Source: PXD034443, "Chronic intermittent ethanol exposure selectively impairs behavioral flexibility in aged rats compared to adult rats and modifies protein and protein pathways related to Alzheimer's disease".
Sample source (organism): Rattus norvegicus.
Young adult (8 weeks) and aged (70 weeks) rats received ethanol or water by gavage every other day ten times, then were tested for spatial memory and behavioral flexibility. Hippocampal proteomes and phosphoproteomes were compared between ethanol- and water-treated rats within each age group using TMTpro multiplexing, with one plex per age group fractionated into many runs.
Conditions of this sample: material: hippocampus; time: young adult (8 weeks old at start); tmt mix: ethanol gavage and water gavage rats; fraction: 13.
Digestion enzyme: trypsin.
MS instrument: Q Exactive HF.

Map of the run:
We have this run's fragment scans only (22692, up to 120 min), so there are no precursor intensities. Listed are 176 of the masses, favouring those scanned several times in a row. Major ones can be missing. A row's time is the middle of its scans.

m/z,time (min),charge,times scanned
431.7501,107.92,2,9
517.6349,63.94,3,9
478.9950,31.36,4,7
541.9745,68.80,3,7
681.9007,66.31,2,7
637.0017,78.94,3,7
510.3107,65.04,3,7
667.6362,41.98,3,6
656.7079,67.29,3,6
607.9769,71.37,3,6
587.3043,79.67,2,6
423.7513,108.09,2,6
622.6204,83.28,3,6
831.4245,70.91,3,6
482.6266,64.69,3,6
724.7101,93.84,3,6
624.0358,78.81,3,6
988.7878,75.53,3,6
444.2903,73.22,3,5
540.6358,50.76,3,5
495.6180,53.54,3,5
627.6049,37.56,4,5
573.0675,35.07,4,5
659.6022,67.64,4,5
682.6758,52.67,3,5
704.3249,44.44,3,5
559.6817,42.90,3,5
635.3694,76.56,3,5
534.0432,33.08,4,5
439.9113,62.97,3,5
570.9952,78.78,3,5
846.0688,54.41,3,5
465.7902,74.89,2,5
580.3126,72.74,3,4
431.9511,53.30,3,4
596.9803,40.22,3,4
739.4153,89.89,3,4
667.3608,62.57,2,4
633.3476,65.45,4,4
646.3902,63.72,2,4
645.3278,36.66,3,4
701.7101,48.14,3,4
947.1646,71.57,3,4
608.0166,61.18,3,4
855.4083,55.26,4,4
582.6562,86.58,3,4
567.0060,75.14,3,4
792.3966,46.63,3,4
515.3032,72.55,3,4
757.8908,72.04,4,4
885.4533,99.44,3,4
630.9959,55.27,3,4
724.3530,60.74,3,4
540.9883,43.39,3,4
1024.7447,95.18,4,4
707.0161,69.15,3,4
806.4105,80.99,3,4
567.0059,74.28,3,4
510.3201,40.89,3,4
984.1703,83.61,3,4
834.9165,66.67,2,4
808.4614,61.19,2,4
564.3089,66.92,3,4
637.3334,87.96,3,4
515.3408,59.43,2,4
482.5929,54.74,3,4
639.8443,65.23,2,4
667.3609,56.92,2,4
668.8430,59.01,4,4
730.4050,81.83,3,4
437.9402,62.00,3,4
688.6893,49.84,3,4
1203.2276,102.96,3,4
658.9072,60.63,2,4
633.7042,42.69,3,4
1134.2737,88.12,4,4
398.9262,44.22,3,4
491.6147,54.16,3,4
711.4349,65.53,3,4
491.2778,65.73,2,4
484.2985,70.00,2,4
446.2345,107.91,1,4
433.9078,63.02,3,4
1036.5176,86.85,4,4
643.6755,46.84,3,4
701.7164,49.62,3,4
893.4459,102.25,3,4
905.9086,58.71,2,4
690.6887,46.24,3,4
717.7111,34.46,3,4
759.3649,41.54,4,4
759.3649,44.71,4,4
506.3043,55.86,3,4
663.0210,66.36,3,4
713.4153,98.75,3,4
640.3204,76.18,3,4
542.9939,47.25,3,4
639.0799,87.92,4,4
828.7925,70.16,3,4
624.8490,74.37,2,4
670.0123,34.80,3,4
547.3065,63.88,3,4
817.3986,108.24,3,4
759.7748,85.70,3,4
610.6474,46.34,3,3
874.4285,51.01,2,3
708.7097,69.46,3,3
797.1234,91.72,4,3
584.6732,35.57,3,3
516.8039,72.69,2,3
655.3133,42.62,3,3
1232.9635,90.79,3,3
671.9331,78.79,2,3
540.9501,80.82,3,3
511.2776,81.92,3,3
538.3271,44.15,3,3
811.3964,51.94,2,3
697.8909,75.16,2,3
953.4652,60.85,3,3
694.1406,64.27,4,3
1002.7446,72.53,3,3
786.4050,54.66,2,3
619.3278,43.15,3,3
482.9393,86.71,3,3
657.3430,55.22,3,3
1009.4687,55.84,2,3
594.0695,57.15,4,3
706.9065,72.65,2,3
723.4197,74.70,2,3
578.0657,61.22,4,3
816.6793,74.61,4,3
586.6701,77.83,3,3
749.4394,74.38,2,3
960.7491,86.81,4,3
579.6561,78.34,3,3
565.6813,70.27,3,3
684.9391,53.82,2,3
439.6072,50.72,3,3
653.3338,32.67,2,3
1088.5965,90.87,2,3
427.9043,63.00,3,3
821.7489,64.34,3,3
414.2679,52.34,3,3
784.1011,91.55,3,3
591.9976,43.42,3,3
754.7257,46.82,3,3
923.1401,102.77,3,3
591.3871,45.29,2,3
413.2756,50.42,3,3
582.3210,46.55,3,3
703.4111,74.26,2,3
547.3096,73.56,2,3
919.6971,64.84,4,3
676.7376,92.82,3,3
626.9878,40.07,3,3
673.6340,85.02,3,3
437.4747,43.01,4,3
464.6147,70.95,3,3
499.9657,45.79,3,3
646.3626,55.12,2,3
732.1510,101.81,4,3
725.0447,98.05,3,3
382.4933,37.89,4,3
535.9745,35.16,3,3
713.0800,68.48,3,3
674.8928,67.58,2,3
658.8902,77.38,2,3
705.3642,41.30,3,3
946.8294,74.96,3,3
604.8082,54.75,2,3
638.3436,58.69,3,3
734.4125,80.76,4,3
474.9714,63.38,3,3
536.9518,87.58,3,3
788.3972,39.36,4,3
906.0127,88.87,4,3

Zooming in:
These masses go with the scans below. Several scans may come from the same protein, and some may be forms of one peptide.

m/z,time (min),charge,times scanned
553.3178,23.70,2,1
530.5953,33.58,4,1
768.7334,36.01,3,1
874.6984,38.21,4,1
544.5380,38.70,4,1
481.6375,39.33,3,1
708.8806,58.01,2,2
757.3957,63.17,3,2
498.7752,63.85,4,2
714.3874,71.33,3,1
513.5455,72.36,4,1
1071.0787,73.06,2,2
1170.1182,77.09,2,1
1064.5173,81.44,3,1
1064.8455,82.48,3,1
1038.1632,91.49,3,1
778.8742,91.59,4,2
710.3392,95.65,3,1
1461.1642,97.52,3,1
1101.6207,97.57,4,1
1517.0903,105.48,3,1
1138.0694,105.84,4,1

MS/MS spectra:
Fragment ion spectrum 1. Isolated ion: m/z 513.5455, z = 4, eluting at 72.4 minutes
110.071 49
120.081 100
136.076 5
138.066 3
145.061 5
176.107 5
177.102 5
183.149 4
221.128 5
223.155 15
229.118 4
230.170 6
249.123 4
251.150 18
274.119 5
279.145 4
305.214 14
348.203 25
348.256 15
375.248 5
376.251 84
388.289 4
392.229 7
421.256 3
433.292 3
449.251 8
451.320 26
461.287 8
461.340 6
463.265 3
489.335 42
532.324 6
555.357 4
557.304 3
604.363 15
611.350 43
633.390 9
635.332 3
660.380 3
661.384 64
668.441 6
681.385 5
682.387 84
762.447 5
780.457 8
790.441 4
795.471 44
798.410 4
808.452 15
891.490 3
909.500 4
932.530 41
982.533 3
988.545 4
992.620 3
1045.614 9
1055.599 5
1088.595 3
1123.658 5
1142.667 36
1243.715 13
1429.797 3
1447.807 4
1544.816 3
Leading candidate: [TMTpro]-ALN[Deamidated]GFTPLHIAC[Carbamidomethyl]K[TMTpro]
Probability: 99%
Runners-up: none found
From: Ankyrin 2 (Ank2, A0A0G2KAS9)
Assigned peaks:
110.07  imm. H
120.08  imm. F
221.13  internal FT-CO
223.16  internal LH-CO
229.12  internal LN[Deamidated]
249.12  internal FT
251.15  internal LH
305.21  intact tag
348.20  internal PLH
348.26  a1
376.25  b1
449.25  internal TPLH
451.32  y1
461.29  internal PLHI
461.34  a2
489.34  b2
532.32  internal PLHIA
604.36  b3
611.35  y2
633.39  a4
661.38  b4
682.39  y3
780.46  a5
790.44  b5-H2O
795.47  y4
808.45  b5
891.49  b6-H2O
909.50  b6
932.53  y5
988.55  b7-H2O
1045.61  y6
1142.67  y7
1243.72  y8
1429.80  y10-H2O
1447.81  y10
1544.82  y11-H2O

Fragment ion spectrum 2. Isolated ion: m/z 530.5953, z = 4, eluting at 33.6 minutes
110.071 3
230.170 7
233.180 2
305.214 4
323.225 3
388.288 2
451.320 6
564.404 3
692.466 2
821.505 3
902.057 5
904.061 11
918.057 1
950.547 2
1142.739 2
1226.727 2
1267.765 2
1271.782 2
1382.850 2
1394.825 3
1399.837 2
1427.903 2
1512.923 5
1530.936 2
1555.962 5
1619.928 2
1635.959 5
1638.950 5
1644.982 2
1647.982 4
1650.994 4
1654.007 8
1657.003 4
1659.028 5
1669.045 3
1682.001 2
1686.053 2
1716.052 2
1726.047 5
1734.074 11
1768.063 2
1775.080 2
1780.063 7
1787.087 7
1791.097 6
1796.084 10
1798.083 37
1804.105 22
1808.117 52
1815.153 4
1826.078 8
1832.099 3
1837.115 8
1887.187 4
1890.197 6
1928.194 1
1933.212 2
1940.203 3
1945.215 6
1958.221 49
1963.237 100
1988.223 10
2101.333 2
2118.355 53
Leading candidate: [TMTpro]-K[TMTpro]K[TMTpro]EEQLK[TMTpro]
Probability: 90%
Runners-up: none found
From: Splicing factor 3B, subunit 6 (Sf3b6, M0R835)
Assigned peaks:
305.21  intact tag
451.32  y1
564.40  y2
692.47  y3
821.51  y4
950.55  y5
1382.85  y6
1427.90  b4
1555.96  b5
1669.05  b6

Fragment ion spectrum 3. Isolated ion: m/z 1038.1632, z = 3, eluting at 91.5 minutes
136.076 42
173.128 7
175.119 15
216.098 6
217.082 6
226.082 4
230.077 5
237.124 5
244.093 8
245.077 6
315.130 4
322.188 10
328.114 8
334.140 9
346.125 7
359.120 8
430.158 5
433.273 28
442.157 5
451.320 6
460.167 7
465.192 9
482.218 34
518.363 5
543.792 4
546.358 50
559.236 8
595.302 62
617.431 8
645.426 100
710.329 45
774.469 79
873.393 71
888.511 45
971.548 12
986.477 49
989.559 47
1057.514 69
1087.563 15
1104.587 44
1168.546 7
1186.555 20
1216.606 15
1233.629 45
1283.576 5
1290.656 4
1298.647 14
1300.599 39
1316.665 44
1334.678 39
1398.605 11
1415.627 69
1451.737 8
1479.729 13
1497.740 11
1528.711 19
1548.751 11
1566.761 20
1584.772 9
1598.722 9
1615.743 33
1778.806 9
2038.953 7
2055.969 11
Leading candidate: [TMTpro]-QLVENTDETYSIDNEALYDIC[Carbamidomethyl]FR
Probability: 99%
Runners-up: none found
From: Tubulin beta-2A chain (Tubb2a, P85108)
Assigned peaks:
136.08  imm. Y
175.12  y1
216.10  internal NT
217.08  internal TD
226.08  internal EN-H2O
230.08  internal DN
244.09  internal EN
245.08  internal DE
315.13  internal NEA
322.19  y2
328.11  internal TDE-H2O
346.13  internal TDE
359.12  internal DNE
430.16  internal DNEA
433.27  b1
460.17  internal ENTD
465.19  y3-NH3
482.22  y3
518.36  a2
546.36  b2
595.30  y4
617.43  a3
645.43  b3
710.33  y5
774.47  b4
873.39  y6
888.51  b5
971.55  b6-H2O
986.48  y7
989.56  b6
1057.51  y8
1087.56  b7-NH3
1104.59  b7
1168.55  y9-H2O
1186.56  y9
1216.61  b8-NH3
1233.63  b8
1283.58  y10-NH3
1300.60  y10
1316.67  b9-H2O
1334.68  b9
1398.61  y11-NH3
1415.63  y11
1479.73  b10-H2O
1497.74  b10
1528.71  y12
1566.76  b11-H2O
1584.77  b11
1598.72  y13-NH3
1615.74  y13
1778.81  y14
2038.95  b15-NH3
2055.97  b15

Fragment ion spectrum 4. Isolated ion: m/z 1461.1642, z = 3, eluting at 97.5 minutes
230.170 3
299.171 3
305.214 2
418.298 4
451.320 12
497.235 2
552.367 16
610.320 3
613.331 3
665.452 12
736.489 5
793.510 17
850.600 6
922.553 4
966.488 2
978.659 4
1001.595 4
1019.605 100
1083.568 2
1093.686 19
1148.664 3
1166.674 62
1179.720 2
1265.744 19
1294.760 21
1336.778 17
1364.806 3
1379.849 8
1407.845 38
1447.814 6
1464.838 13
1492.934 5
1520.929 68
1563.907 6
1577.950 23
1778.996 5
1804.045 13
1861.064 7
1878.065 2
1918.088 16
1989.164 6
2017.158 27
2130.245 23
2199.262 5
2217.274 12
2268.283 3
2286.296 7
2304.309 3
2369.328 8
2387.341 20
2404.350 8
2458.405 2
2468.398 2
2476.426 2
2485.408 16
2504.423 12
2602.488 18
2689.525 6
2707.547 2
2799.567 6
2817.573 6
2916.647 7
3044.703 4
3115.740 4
Leading candidate: [TMTpro]-IK[TMTpro]QDSNLIGPEGGVLSSTVVSQVQAVFPEGALTK[TMTpro]
Probability: 99%
Runners-up: none found
From: Ankyrin 2 (Ank2, A0A0G2KAS9)
Assigned peaks:
299.17  internal VQA
305.21  intact tag
418.30  b1
451.32  y1
552.37  y2
665.45  y3
736.49  y4
793.51  y5
850.60  b2
922.55  y6
978.66  b3
1001.60  y7-H2O
1019.61  y7
1093.69  b4
1148.66  y8-H2O
1166.67  y8
1265.74  y9
1294.76  b6
1336.78  y10
1379.85  a7
1407.85  b7
1447.81  y11-NH3
1464.84  y11
1492.93  a8
1520.93  b8
1563.91  y12
1577.95  b9
1779.00  y14
1804.05  b11
1861.06  b12
1878.07  y15
1918.09  b13
1989.16  a14
2017.16  b14
2130.25  b15
2199.26  b16-H2O
2217.27  b16
2286.30  b17-H2O
2304.31  b17
2387.34  b18-H2O
2476.43  a19
2504.42  b19

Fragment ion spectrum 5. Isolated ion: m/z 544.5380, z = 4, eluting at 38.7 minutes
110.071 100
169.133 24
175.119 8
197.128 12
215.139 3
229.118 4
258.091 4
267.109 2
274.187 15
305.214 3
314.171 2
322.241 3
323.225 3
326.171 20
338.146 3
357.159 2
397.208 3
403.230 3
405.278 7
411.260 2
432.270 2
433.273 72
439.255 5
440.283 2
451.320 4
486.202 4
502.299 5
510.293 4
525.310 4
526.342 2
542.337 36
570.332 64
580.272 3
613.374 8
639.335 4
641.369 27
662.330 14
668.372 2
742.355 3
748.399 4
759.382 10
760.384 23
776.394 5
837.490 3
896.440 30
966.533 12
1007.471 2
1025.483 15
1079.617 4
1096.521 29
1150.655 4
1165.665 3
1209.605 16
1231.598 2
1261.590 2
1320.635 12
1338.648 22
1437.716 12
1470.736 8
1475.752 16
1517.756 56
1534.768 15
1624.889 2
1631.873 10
Leading candidate: [TMTpro]-QHAPVEIAEHPC[Carbamidomethyl]VEVR
Probability: 99%
Runners-up: none found
From: Ankyrin 2 (Ank2, A0A0G2KAS9)
Assigned peaks:
110.07  imm. H
169.13  internal PV-CO
175.12  y1
197.13  internal PV
229.12  internal VE
258.09  internal PC[Carbamidomethyl]
267.11  internal EH
274.19  y2
305.21  intact tag
314.17  internal EIA
326.17  internal PVE
338.15  internal AEH
357.16  internal PC[Carbamidomethyl]V
397.21  internal APVE
403.23  y3
405.28  a1
433.27  b1
439.26  internal PVEI
486.20  internal PC[Carbamidomethyl]VE
502.30  y4
510.29  internal PVEIA
542.34  a2
570.33  b2
613.37  a3
639.34  internal PVEIAE
641.37  b3
662.33  y5
742.36  y6-NH3
748.40  b11-H2O(2+)
759.38  y6
837.49  b5
896.44  y7
966.53  b6
1007.47  y8-H2O
1025.48  y8
1079.62  b7
1096.52  y9
1150.66  b8
1209.61  y10
1320.64  y11-H2O
1338.65  y11
1437.72  y12
1534.77  y13

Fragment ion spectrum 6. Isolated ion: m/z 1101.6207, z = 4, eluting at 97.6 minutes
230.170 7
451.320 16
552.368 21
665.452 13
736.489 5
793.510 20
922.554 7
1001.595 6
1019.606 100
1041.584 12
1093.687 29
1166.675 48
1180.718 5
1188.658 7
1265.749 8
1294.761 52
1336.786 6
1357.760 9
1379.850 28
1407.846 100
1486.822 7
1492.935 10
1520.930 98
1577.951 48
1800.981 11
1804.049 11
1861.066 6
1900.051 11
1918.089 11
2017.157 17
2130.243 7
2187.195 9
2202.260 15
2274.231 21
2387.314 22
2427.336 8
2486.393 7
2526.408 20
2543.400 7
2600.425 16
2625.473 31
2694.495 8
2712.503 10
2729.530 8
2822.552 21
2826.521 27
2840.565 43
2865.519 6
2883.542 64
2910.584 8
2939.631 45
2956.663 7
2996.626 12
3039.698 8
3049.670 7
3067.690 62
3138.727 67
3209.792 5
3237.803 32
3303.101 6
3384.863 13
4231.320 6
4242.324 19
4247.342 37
Leading candidate: no reliable match

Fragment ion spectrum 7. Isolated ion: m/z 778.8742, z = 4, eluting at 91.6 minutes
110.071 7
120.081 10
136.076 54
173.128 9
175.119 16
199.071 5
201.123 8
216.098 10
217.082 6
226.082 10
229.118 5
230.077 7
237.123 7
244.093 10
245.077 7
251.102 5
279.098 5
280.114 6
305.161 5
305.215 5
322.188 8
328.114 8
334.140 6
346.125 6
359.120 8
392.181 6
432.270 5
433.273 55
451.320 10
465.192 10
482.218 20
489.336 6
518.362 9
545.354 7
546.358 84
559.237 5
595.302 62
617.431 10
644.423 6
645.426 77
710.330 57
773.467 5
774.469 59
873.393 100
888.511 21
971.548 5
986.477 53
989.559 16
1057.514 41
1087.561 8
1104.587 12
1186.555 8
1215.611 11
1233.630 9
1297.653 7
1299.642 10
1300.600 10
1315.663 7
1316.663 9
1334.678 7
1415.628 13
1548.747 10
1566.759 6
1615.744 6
The same neutral mass as scan 3, at another charge and at about the same time. Shared peaks include that scan's y5, y6, y7, y8, y9, y10, y11 and y13.
Leading candidate: [TMTpro]-QLVENTDETYSIDNEALYDIC[Carbamidomethyl]FR
Probability: 99%
Runners-up: none found
From: Tubulin beta-2A chain (Tubb2a, P85108)
Assigned peaks:
120.08  imm. F
136.08  imm. Y
173.13  internal SI-CO
175.12  y1
199.07  internal TD-H2O
201.12  internal SI
216.10  internal NT
217.08  internal TD
226.08  internal EN-H2O
229.12  internal VE
230.08  internal DN
244.09  internal EN
245.08  internal DE
251.10  internal YS
279.10  internal YD
305.16  y2-NH3
305.22  intact tag
322.19  y2
328.11  internal TDE-H2O
346.13  internal TDE
359.12  internal DNE
392.18  internal LYD
433.27  b1
465.19  y3-NH3
482.22  y3
518.36  a2
546.36  b2
595.30  y4
617.43  a3
645.43  b3
710.33  y5
774.47  b4
873.39  y6
888.51  b5
971.55  b6-H2O
986.48  y7
989.56  b6
1057.51  y8
1087.56  b7-NH3
1104.59  b7
1186.56  y9
1215.61  b8-H2O
1233.63  b8
1300.60  y10
1316.66  b9-H2O
1334.68  b9
1415.63  y11
1566.76  b11-H2O
1615.74  y13

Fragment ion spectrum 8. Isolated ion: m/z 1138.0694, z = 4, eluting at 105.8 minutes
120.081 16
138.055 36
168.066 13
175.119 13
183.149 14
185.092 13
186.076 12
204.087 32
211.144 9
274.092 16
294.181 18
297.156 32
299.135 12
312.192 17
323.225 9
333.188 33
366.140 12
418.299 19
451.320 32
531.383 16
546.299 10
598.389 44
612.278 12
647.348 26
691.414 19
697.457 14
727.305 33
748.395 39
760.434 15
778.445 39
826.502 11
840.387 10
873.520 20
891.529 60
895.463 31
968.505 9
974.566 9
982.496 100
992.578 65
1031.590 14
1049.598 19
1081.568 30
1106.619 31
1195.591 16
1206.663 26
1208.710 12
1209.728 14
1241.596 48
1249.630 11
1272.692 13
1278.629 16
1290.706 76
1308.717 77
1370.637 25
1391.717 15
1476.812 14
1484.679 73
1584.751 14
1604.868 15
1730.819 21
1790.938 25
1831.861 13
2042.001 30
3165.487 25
Leading candidate: [TMTpro]-LLC[Carbamidomethyl]SITGGTTPAQWEDITGTTPLTFVNEC[Carbamidomethyl]VSFTTNVSAR
Probability: 99%
Runners-up: none found
From: Ankyrin 2 (Ank2, A0A0G2KAS9)
Assigned peaks:
120.08  imm. F
175.12  y1
183.15  internal PL-CO
211.14  internal PL
294.18  internal TPL-H2O
297.16  internal PAQ
312.19  internal TPL
333.19  y3
418.30  b1
531.38  b2
546.30  y5
612.28  internal PAQWE
647.35  y6
691.41  b3
727.31  internal PAQWED
748.40  y7
760.43  b4-H2O
778.45  b4
873.52  b5-H2O
891.53  b5
895.46  y8
974.57  b6-H2O
982.50  y9
992.58  b6
1031.59  b7-H2O
1049.60  b7
1081.57  y10
1106.62  b8
1241.60  y11
1290.71  b10-H2O
1308.72  b10
1370.64  y12
1476.81  b12
1484.68  y13
1604.87  b13
1730.82  y15
1790.94  b14
1831.86  y16
2042.00  y18

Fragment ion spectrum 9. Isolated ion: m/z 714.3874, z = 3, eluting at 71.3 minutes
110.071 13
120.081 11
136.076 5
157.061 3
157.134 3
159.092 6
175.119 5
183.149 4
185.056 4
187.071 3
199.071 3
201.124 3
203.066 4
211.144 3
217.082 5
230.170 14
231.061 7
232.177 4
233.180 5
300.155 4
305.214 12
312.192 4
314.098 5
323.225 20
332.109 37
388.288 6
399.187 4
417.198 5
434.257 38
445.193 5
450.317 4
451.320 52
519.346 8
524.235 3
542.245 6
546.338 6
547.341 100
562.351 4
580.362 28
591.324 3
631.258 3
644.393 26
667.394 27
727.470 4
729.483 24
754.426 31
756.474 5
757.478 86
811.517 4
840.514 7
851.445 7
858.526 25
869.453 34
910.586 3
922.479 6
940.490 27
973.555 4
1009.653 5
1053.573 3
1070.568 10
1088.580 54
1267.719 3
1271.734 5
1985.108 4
Leading candidate: [TMTpro]-ELPITN[Deamidated]DIADSSEK[TMTpro]
Probability: 99%
Runners-up: none found
From: Ankyrin 2 (Ank2, A0A0G2KAS9)
Assigned peaks:
183.15  internal LP-CO
185.06  internal DS-H2O
187.07  internal AD
199.07  internal TN[Deamidated]-H2O
203.07  internal DS
211.14  internal LP
217.08  internal TN[Deamidated]
231.06  internal N[Deamidated]D
300.16  internal DIA
305.21  intact tag
312.19  internal PIT
314.10  internal TN[Deamidated]D-H2O
332.11  internal TN[Deamidated]D
434.26  b1
445.19  internal ITN[Deamidated]D
451.32  y1
519.35  a2
542.25  internal PITN[Deamidated]D
547.34  b2
562.35  y2-H2O
580.36  y2
644.39  b3
667.39  y3
729.48  a4
754.43  y4
757.48  b4
840.51  b5-H2O
851.45  y5-H2O
858.53  b5
869.45  y5
922.48  y6-H2O
940.49  y6
973.56  b6
1053.57  y7
1070.57  b7-H2O
1088.58  b7

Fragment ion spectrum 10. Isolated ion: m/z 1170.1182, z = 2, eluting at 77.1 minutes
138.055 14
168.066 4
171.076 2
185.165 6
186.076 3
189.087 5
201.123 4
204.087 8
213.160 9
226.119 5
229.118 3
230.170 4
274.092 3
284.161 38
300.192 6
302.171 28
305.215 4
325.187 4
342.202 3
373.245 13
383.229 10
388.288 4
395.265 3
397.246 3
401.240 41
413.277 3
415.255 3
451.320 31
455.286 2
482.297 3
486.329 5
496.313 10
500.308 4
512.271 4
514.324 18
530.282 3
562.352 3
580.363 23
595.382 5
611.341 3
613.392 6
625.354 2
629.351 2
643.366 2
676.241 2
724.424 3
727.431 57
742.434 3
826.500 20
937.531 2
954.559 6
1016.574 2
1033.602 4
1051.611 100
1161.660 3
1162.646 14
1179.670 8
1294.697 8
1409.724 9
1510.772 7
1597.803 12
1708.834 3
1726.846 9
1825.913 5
Leading candidate: TSLVIVESTDDQPQVFEK[TMTpro]
Probability: 99%
Runners-up: none found
From: Ankyrin 2 (Ank2, A0A0G2KAS9)
Assigned peaks:
171.08  b2-H2O
185.17  internal LV-CO
189.09  b2
201.12  internal SL
213.16  internal LV
226.12  internal QP
229.12  internal VE
284.16  b3-H2O
300.19  internal SLV
302.17  b3
305.22  intact tag
325.19  internal PQV
342.20  internal IVE
373.25  a4
383.23  b4-H2O
401.24  b4
413.28  internal SLVI
451.32  y1
486.33  a5
496.31  b5-H2O
514.32  b5
562.35  y2-H2O
580.36  y2
595.38  b6-H2O
613.39  b6
724.42  b7-H2O
727.43  y3
742.43  b7
826.50  y4
937.53  y5-NH3
954.56  y5
1033.60  y6-H2O
1051.61  y6
1161.66  y7-H2O
1162.65  y7-NH3
1179.67  y7
1294.70  y8
1409.72  y9
1510.77  y10
1597.80  y11
1708.83  y12-H2O
1726.85  y12
1825.91  y13

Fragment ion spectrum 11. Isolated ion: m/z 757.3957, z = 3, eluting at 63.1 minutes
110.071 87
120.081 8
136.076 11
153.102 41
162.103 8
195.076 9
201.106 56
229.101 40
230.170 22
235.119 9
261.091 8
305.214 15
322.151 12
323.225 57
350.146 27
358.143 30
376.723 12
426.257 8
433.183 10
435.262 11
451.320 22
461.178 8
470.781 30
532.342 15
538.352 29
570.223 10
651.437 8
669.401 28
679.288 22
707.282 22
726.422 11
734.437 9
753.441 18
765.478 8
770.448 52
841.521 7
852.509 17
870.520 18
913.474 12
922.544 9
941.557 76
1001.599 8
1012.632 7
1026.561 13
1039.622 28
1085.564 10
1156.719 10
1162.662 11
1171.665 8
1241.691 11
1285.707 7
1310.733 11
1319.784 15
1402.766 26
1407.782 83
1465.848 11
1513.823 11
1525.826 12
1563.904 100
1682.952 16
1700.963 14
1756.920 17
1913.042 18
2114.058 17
Leading candidate: none found

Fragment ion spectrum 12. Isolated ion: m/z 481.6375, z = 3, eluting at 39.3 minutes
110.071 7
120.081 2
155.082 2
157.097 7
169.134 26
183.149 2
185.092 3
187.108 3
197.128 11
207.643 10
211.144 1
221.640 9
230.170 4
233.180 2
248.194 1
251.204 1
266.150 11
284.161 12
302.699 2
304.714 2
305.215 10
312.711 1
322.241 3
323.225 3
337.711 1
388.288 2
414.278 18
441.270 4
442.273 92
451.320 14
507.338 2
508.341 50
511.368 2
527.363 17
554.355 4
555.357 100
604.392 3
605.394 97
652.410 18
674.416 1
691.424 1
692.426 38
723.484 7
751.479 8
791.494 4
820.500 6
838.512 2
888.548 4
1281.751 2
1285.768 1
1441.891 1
Leading candidate: [TMTpro]-HLPVSPGK[TMTpro]
Probability: 99%
Runners-up: none found
From: Ankyrin 2 (Ank2, A0A0G2KAS9)
Assigned peaks:
110.07  imm. H
155.08  internal PG
157.10  internal SP-CO
169.13  internal PV-CO
183.15  internal LP-CO
185.09  internal SP
187.11  internal VS
197.13  internal PV
211.14  internal LP
221.64  b1(2+)
266.15  internal PVS-H2O
284.16  internal PVS
305.22  intact tag
337.71  y4-H2O(2+)
414.28  a1
442.27  b1
451.32  y1
508.34  y2
527.36  a2
555.36  b2
605.39  y3
652.41  b3
674.42  y4-H2O
692.43  y4
723.48  a4
751.48  b4
791.49  y5
820.50  b5-H2O
838.51  b5
888.55  y6

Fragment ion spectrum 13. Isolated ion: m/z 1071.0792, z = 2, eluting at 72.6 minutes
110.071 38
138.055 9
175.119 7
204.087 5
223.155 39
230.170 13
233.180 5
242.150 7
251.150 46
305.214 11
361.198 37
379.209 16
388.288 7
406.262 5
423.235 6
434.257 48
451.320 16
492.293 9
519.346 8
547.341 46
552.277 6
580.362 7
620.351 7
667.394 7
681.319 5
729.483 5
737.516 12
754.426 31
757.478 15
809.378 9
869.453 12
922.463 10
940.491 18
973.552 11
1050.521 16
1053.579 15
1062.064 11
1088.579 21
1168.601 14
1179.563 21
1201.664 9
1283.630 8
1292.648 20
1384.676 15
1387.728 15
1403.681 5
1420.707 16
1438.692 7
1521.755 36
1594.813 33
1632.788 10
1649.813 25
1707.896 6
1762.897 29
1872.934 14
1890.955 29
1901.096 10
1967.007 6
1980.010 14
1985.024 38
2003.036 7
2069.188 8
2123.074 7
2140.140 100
The same neutral mass as scan 9, at another charge. The peaks in common include scan 9's b7, y1, y2, y3, y4, y5, y6 and y7.
Leading candidate: [TMTpro]-ELPITN[Deamidated]DIADSSEK[TMTpro]
Probability: 99%
Runners-up: none found
From: Ankyrin 2 (Ank2, A0A0G2KAS9)
Assigned peaks:
305.21  intact tag
406.26  a1
434.26  b1
451.32  y1
519.35  a2
547.34  b2
580.36  y2
667.39  y3
729.48  a4
754.43  y4
757.48  b4
869.45  y5
940.49  y6
973.55  b6
1053.58  y7
1062.06  prec-H2O(2+)
1088.58  b7
1168.60  y8
1201.66  b8
1283.63  y9
1384.68  y10
1387.73  b10
1594.81  y12
1707.90  y13

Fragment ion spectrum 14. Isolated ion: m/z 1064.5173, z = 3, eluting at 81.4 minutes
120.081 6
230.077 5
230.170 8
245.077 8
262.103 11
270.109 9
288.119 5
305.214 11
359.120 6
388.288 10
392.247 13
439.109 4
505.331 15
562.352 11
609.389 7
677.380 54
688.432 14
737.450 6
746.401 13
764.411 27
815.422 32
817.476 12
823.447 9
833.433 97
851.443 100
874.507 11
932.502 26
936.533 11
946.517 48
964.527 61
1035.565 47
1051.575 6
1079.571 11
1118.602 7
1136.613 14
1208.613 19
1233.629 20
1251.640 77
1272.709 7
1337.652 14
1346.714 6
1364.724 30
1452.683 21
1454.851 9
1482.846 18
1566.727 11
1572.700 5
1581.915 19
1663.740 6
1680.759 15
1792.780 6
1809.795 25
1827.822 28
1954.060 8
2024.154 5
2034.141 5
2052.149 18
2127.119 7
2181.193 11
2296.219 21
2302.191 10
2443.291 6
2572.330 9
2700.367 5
Leading candidate: [TMTpro]-SLGDSSLATDLPSAK[TMTpro]EDFEEDNNE
Probability: 99%
Runners-up: none found
From: Ankyrin 2 (Ank2, A0A0G2KAS9)
Assigned peaks:
120.08  imm. F
230.08  internal DN
245.08  y2-NH3
262.10  y2
270.11  internal ATD-H2O
288.12  internal ATD
305.21  intact tag
359.12  y3-NH3
392.25  b1
505.33  b2
562.35  b3
677.38  b4
688.43  internal PSAK[TMTpro]
746.40  b5-H2O
764.41  b5
817.48  internal PSAK[TMTpro]E
823.45  a6
833.43  b6-H2O
851.44  b6
932.50  internal PSAK[TMTpro]ED
936.53  a7
946.52  b7-H2O
964.53  b7
1035.57  b8
1118.60  b9-H2O
1136.61  b9
1233.63  b10-H2O
1251.64  b10
1346.71  b11-H2O
1364.72  b11
1572.70  y10
1809.80  y13-H2O
1827.82  y13
2024.15  a15
2034.14  b15-H2O
2052.15  b15
2181.19  b16
2296.22  b17
2443.29  b18
2572.33  b19

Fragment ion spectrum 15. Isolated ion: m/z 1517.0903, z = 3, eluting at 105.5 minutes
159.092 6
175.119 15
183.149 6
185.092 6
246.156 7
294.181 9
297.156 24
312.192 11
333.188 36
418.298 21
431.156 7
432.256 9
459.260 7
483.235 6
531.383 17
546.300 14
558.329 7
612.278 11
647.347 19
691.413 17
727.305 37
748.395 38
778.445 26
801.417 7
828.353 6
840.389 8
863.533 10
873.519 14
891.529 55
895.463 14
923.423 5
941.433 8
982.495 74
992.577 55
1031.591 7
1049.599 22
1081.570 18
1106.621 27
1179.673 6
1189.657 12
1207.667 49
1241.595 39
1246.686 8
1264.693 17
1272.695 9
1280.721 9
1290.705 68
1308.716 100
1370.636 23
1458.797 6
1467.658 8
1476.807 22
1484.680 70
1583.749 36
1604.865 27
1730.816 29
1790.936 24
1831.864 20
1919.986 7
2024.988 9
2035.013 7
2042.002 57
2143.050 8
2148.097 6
The same neutral mass as scan 8, in a different charge state and at about the same time. Recurring here: that scan's y9, y10, y11, y12, y13, y15, y16 and y18.
Leading candidate: [TMTpro]-LLC[Carbamidomethyl]SITGGTTPAQWEDITGTTPLTFVNEC[Carbamidomethyl]VSFTTNVSAR
Probability: 99%
Runners-up: none found
From: Ankyrin 2 (Ank2, A0A0G2KAS9)
Assigned peaks:
159.09  imm. W
175.12  y1
246.16  y2
294.18  internal TPL-H2O
297.16  internal PAQ
312.19  internal TPL
333.19  y3
418.30  b1
431.16  internal WED
432.26  y4
459.26  internal PLTF
483.24  y9-NH3(2+)
531.38  b2
546.30  y5
558.33  internal PLTFV
612.28  internal PAQWE
647.35  y6
691.41  b3
727.31  internal PAQWED
748.40  y7
778.45  b4
863.53  a5
873.52  b5-H2O
891.53  b5
895.46  y8
982.50  y9
992.58  b6
1031.59  b7-H2O
1049.60  b7
1081.57  y10
1106.62  b8
1179.67  a9
1189.66  b9-H2O
1207.67  b9
1241.60  y11
1280.72  a10
1290.71  b10-H2O
1308.72  b10
1370.64  y12
1458.80  b12-H2O
1467.66  y13-NH3
1476.81  b12
1484.68  y13
1583.75  y14
1604.87  b13
1730.82  y15
1790.94  b14
1831.86  y16
1919.99  b15
2024.99  y18-NH3
2035.01  b16
2042.00  y18
2143.05  y19
2148.10  b17

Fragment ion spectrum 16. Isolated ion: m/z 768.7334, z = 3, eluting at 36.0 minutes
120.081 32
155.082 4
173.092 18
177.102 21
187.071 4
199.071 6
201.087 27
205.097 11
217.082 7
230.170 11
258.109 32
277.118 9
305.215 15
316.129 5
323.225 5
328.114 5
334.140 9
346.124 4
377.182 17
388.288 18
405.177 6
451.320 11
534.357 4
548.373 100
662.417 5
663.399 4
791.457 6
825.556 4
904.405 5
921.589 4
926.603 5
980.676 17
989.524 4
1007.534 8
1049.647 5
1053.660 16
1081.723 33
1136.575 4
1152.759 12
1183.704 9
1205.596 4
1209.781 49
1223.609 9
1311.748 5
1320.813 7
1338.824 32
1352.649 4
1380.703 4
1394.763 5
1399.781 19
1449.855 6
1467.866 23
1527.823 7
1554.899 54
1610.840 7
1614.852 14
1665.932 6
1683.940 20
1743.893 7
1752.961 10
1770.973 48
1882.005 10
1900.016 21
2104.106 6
Leading candidate: AEGFESESEEGATK[TMTpro]PK[TMTpro]
Probability: 99%
Runners-up: none found
From: Ankyrin 2 (Ank2, A0A0G2KAS9)
Assigned peaks:
120.08  imm. F
173.09  a2
177.10  internal GF-CO
187.07  internal EG
199.07  internal ES-H2O
201.09  b2
205.10  internal GF
217.08  internal ES
258.11  b3
277.12  internal FE
305.22  intact tag
316.13  internal EGF-H2O
328.11  internal ESE-H2O
334.14  internal EGF
346.12  internal ESE
377.18  a4
405.18  b4
451.32  y1
534.36  internal TK[TMTpro]
548.37  y2
662.42  internal GATK[TMTpro]
980.68  y3
1081.72  y4
1152.76  y5
1209.78  y6
1320.81  y7-H2O
1338.82  y7
1449.86  y8-H2O
1467.87  y8
1554.90  y9
1665.93  y10-H2O
1683.94  y10
1752.96  y11-H2O
1770.97  y11
1882.01  y12-H2O
1900.02  y12
2104.11  y14

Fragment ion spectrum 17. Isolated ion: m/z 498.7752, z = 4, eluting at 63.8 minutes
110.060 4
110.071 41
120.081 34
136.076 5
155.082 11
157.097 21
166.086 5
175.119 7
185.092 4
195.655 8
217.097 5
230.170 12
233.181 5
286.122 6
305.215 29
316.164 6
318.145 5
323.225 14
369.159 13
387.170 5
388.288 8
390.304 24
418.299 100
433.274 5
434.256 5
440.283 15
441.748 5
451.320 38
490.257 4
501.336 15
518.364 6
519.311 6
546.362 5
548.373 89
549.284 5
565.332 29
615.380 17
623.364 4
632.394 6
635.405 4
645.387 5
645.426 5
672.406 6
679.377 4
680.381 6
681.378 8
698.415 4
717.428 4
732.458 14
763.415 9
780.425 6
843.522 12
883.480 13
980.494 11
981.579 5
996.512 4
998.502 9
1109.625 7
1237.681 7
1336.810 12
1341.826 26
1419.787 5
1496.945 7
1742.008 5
Leading candidate: [TMTpro]-IM[Oxidation]NTFSVM[Oxidation]PSPK[TMTpro]
Probability: 99%
Runners-up: none found
From: Tubulin beta-2A chain (Tubb2a, P85108) (or a close relative)
Assigned peaks:
120.08  imm. F
157.10  internal PS-CO
185.09  internal PS
305.22  intact tag
390.30  a1
418.30  b1
451.32  y1
501.34  b2-CH4SO
548.37  y2
565.33  b2
615.38  b3-CH4SO
635.41  y3
679.38  b3
732.46  y4
780.43  b4
996.51  b6-H2O

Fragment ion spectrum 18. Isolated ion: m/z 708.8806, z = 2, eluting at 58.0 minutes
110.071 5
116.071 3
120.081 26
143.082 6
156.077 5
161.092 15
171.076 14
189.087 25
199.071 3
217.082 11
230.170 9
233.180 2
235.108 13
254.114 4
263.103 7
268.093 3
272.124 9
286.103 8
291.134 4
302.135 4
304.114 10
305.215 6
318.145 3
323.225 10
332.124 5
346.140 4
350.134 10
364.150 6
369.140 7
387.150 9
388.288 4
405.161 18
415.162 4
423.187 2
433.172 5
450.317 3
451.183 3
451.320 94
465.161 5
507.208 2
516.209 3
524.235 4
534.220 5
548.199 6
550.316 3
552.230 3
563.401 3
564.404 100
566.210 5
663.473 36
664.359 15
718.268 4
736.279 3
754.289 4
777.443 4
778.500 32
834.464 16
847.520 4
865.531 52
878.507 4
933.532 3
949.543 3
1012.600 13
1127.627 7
Leading candidate: TSTDFSDVIK[TMTpro]
Probability: 99%
Runners-up: none found
From: Ankyrin 2 (Ank2, A0A0G2KAS9)
Assigned peaks:
120.08  imm. F
161.09  a2
171.08  b2-H2O
189.09  b2
199.07  internal TD-H2O
217.08  internal TD
235.11  internal FS
263.10  internal DF
272.12  b3-H2O
286.10  internal STD-H2O
302.14  internal SDV
304.11  internal STD
305.22  intact tag
332.12  internal DFS-H2O
346.14  internal TDF-H2O
350.13  internal DFS
364.15  internal TDF
387.15  b4-H2O
405.16  b4
451.18  internal STDF
451.32  y1
465.16  internal DFSD
524.24  a5
534.22  b5-H2O
552.23  b5
564.40  y2
663.47  y3
736.28  b7-H2O
754.29  b7
778.50  y4
847.52  y5-H2O
865.53  y5
1012.60  y6
1127.63  y7

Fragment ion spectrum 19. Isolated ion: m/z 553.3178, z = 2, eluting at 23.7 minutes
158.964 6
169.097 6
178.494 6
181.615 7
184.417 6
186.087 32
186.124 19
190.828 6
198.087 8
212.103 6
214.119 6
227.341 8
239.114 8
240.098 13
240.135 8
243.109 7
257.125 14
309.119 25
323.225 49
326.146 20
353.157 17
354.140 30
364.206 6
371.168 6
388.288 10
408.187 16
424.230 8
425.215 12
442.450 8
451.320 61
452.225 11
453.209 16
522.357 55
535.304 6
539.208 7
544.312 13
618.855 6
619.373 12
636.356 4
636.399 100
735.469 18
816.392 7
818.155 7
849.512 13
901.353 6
Leading candidate: QGANVNAK[TMTpro]
Probability: 99%
Runners-up: none found
From: Ankyrin 2 (Ank2, A0A0G2KAS9)
Assigned peaks:
186.09  b2
186.12  internal NV-CO
214.12  internal NV
239.11  b3-H2O
240.10  b3-NH3
243.11  internal GAN
257.13  b3
353.16  b4-H2O
354.14  b4-NH3
371.17  b4
451.32  y1
452.23  b5-H2O
453.21  b5-NH3
522.36  y2
544.31  prec-H2O(2+)
619.37  y3-NH3
636.40  y3
735.47  y4
849.51  y5

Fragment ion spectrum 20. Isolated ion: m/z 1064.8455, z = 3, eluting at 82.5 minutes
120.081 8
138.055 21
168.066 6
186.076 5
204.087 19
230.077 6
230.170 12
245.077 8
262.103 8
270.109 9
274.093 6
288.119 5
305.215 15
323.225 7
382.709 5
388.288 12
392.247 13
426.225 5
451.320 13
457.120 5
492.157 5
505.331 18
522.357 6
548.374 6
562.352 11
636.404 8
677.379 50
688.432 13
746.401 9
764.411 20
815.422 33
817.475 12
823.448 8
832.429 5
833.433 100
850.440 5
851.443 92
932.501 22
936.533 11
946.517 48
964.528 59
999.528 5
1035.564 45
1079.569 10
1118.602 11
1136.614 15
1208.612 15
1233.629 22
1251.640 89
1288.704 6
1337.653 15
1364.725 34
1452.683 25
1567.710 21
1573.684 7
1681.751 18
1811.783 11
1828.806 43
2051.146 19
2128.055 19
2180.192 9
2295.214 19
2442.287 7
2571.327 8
Relative to scan 14, this peptide measures about 0.98 Da heavier. Shared peaks include that scan's b5, b6, b7, b8, b9, b10, b11 and y2. Moved by the same mass: scan 14's y10 to 1573.68, y13 to 1828.81.
Leading candidate: [TMTpro]-SLGDSSLATDLPSAK[TMTpro]EDFEEDN[Deamidated]NE
Probability: 85%
Runners-up: [TMTpro]-SLGDSSLATDLPSAK[TMTpro]EDFEEDNN[Deamidated]E (10%)
From: Ankyrin 2 (Ank2, A0A0G2KAS9)
Assigned peaks (best match):
120.08  imm. F
230.08  internal N[Deamidated]N
245.08  y2-NH3
262.10  y2
270.11  internal ATD-H2O
288.12  internal ATD
305.22  intact tag
392.25  b1
492.16  y4
505.33  b2
562.35  b3
677.38  b4
688.43  internal PSAK[TMTpro]
746.40  b5-H2O
764.41  b5
817.48  internal PSAK[TMTpro]E
823.45  a6
833.43  b6-H2O
851.44  b6
932.50  internal PSAK[TMTpro]ED
936.53  a7
946.52  b7-H2O
964.53  b7
1035.56  b8
1118.60  b9-H2O
1136.61  b9
1233.63  b10-H2O
1251.64  b10
1364.73  b11
1573.68  y10
1811.78  y13-NH3
1828.81  y13

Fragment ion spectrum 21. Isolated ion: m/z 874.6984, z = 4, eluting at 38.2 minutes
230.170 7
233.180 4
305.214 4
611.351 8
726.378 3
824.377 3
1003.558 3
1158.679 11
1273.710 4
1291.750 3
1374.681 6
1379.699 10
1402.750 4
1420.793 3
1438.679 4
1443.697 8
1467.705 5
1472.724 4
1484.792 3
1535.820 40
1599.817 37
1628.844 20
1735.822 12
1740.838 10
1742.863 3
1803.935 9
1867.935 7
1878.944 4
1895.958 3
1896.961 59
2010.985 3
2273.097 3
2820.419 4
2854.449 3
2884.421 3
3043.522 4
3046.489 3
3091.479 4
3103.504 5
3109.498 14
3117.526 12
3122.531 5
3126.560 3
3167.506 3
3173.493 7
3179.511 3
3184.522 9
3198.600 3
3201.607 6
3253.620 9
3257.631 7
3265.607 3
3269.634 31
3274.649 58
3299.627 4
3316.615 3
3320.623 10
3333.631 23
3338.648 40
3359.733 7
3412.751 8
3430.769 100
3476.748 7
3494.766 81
Leading candidate: [TMTpro]-M[Oxidation]NEEVK[TMTpro]EDPGNPEEDK[TMTpro]DC[Carbamidomethyl]K[TMTpro]
Probability: 99%
Runners-up: none found
From: Ankyrin 2 (Ank2, A0A0G2KAS9)
Assigned peaks:
305.21  intact tag
611.35  y2
726.38  y3
824.38  b4
1158.68  y4
1273.71  y5
1291.75  b6-CH4SO
1402.75  y6
1420.79  b7-CH4SO
1484.79  b7
1535.82  b8-CH4SO
1599.82  b8
1628.84  y8
1803.94  b11-CH4SO
1867.94  b11
1878.94  y11-H2O
1896.96  y11

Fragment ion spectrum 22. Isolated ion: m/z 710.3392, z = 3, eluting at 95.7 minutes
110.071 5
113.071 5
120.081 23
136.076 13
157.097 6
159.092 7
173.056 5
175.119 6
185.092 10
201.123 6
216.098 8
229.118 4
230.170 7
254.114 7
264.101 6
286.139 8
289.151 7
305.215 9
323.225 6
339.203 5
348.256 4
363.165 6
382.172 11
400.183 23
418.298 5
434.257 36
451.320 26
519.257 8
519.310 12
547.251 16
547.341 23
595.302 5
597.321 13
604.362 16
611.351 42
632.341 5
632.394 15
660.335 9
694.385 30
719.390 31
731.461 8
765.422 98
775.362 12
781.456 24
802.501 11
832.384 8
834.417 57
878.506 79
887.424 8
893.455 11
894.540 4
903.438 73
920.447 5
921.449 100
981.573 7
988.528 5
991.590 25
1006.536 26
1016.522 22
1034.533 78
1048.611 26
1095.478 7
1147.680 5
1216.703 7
Leading candidate: [TMTpro]-ELGDDSLPSSQFLDGMN
Probability: 99%
Runners-up: none found
From: Ankyrin 2 (Ank2, A0A0G2KAS9)
Assigned peaks:
120.08  imm. F
264.10  y2
286.14  internal LGD
305.22  intact tag
363.17  internal SQF
400.18  internal PSSQ
434.26  b1
547.25  internal PSSQF
547.34  b2
604.36  b3
660.34  internal PSSQFL
719.39  b4
834.42  b5
893.46  a6
903.44  b6-H2O
921.45  b6
1006.54  a7
1016.52  b7-H2O
1034.53  b7
1095.48  y10

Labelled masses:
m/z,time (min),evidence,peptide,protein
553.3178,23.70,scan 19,QGANVNAK[TMTpro],Ank2
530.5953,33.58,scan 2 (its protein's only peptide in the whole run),[TMTpro]-K[TMTpro]K[TMTpro]EEQLK[TMTpro],Sf3b6 (rests on one peptide)
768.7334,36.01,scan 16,AEGFESESEEGATK[TMTpro]PK[TMTpro],Ank2
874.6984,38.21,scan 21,[TMTpro]-M[Oxidation]NEEVK[TMTpro]EDPGNPEEDK[TMTpro]DC[Carbamidomethyl]K[TMTpro],Ank2
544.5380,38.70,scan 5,[TMTpro]-QHAPVEIAEHPC[Carbamidomethyl]VEVR,Ank2
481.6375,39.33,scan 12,[TMTpro]-HLPVSPGK[TMTpro],Ank2
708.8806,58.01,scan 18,TSTDFSDVIK[TMTpro],Ank2
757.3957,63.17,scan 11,unknown,-
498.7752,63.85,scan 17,[TMTpro]-IM[Oxidation]NTFSVM[Oxidation]PSPK[TMTpro],Tubb2a (or a close relative)
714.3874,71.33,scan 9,[TMTpro]-ELPITN[Deamidated]DIADSSEK[TMTpro],Ank2
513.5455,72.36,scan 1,[TMTpro]-ALN[Deamidated]GFTPLHIAC[Carbamidomethyl]K[TMTpro],Ank2
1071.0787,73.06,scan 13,[TMTpro]-ELPITN[Deamidated]DIADSSEK[TMTpro],Ank2
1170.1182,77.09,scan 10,TSLVIVESTDDQPQVFEK[TMTpro],Ank2
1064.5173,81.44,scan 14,[TMTpro]-SLGDSSLATDLPSAK[TMTpro]EDFEEDNNE,Ank2
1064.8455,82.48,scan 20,[TMTpro]-SLGDSSLATDLPSAK[TMTpro]EDFEEDN[Deamidated]NE (site uncertain),Ank2
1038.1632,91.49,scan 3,[TMTpro]-QLVENTDETYSIDNEALYDIC[Carbamidomethyl]FR,Tubb2a
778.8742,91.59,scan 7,[TMTpro]-QLVENTDETYSIDNEALYDIC[Carbamidomethyl]FR,Tubb2a
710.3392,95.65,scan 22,[TMTpro]-ELGDDSLPSSQFLDGMN,Ank2
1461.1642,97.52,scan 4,[TMTpro]-IK[TMTpro]QDSNLIGPEGGVLSSTVVSQVQAVFPEGALTK[TMTpro],Ank2
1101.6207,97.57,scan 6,unknown,-
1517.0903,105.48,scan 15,[TMTpro]-LLC[Carbamidomethyl]SITGGTTPAQWEDITGTTPLTFVNEC[Carbamidomethyl]VSFTTNVSAR,Ank2
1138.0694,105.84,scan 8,[TMTpro]-LLC[Carbamidomethyl]SITGGTTPAQWEDITGTTPLTFVNEC[Carbamidomethyl]VSFTTNVSAR,Ank2

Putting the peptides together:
- Scans 1, 4, 5, 8, 9, 10, 12, 13, 14, 15, 16, 18, 19, 20, 21 and 22: 13 peptides of Ankyrin 2 (Ank2, A0A0G2KAS9). These scans cover residues 410-422, 765-772, 884-900, 1172-1205, 1275-1313, 1619-1634, 1969-1976, 2149-2158, 2295-2308, 2734-2752, 3428-3443, 3839-3856 and 3990-4013 of its 4013 residues.
- Scans 3, 7 and 17: 2 peptides of Tubulin beta-2A chain (Tubb2a, P85108). These scans cover residues 163-174 and 191-213 of its 445 residues. 1 of the peptides could also come from a close relative.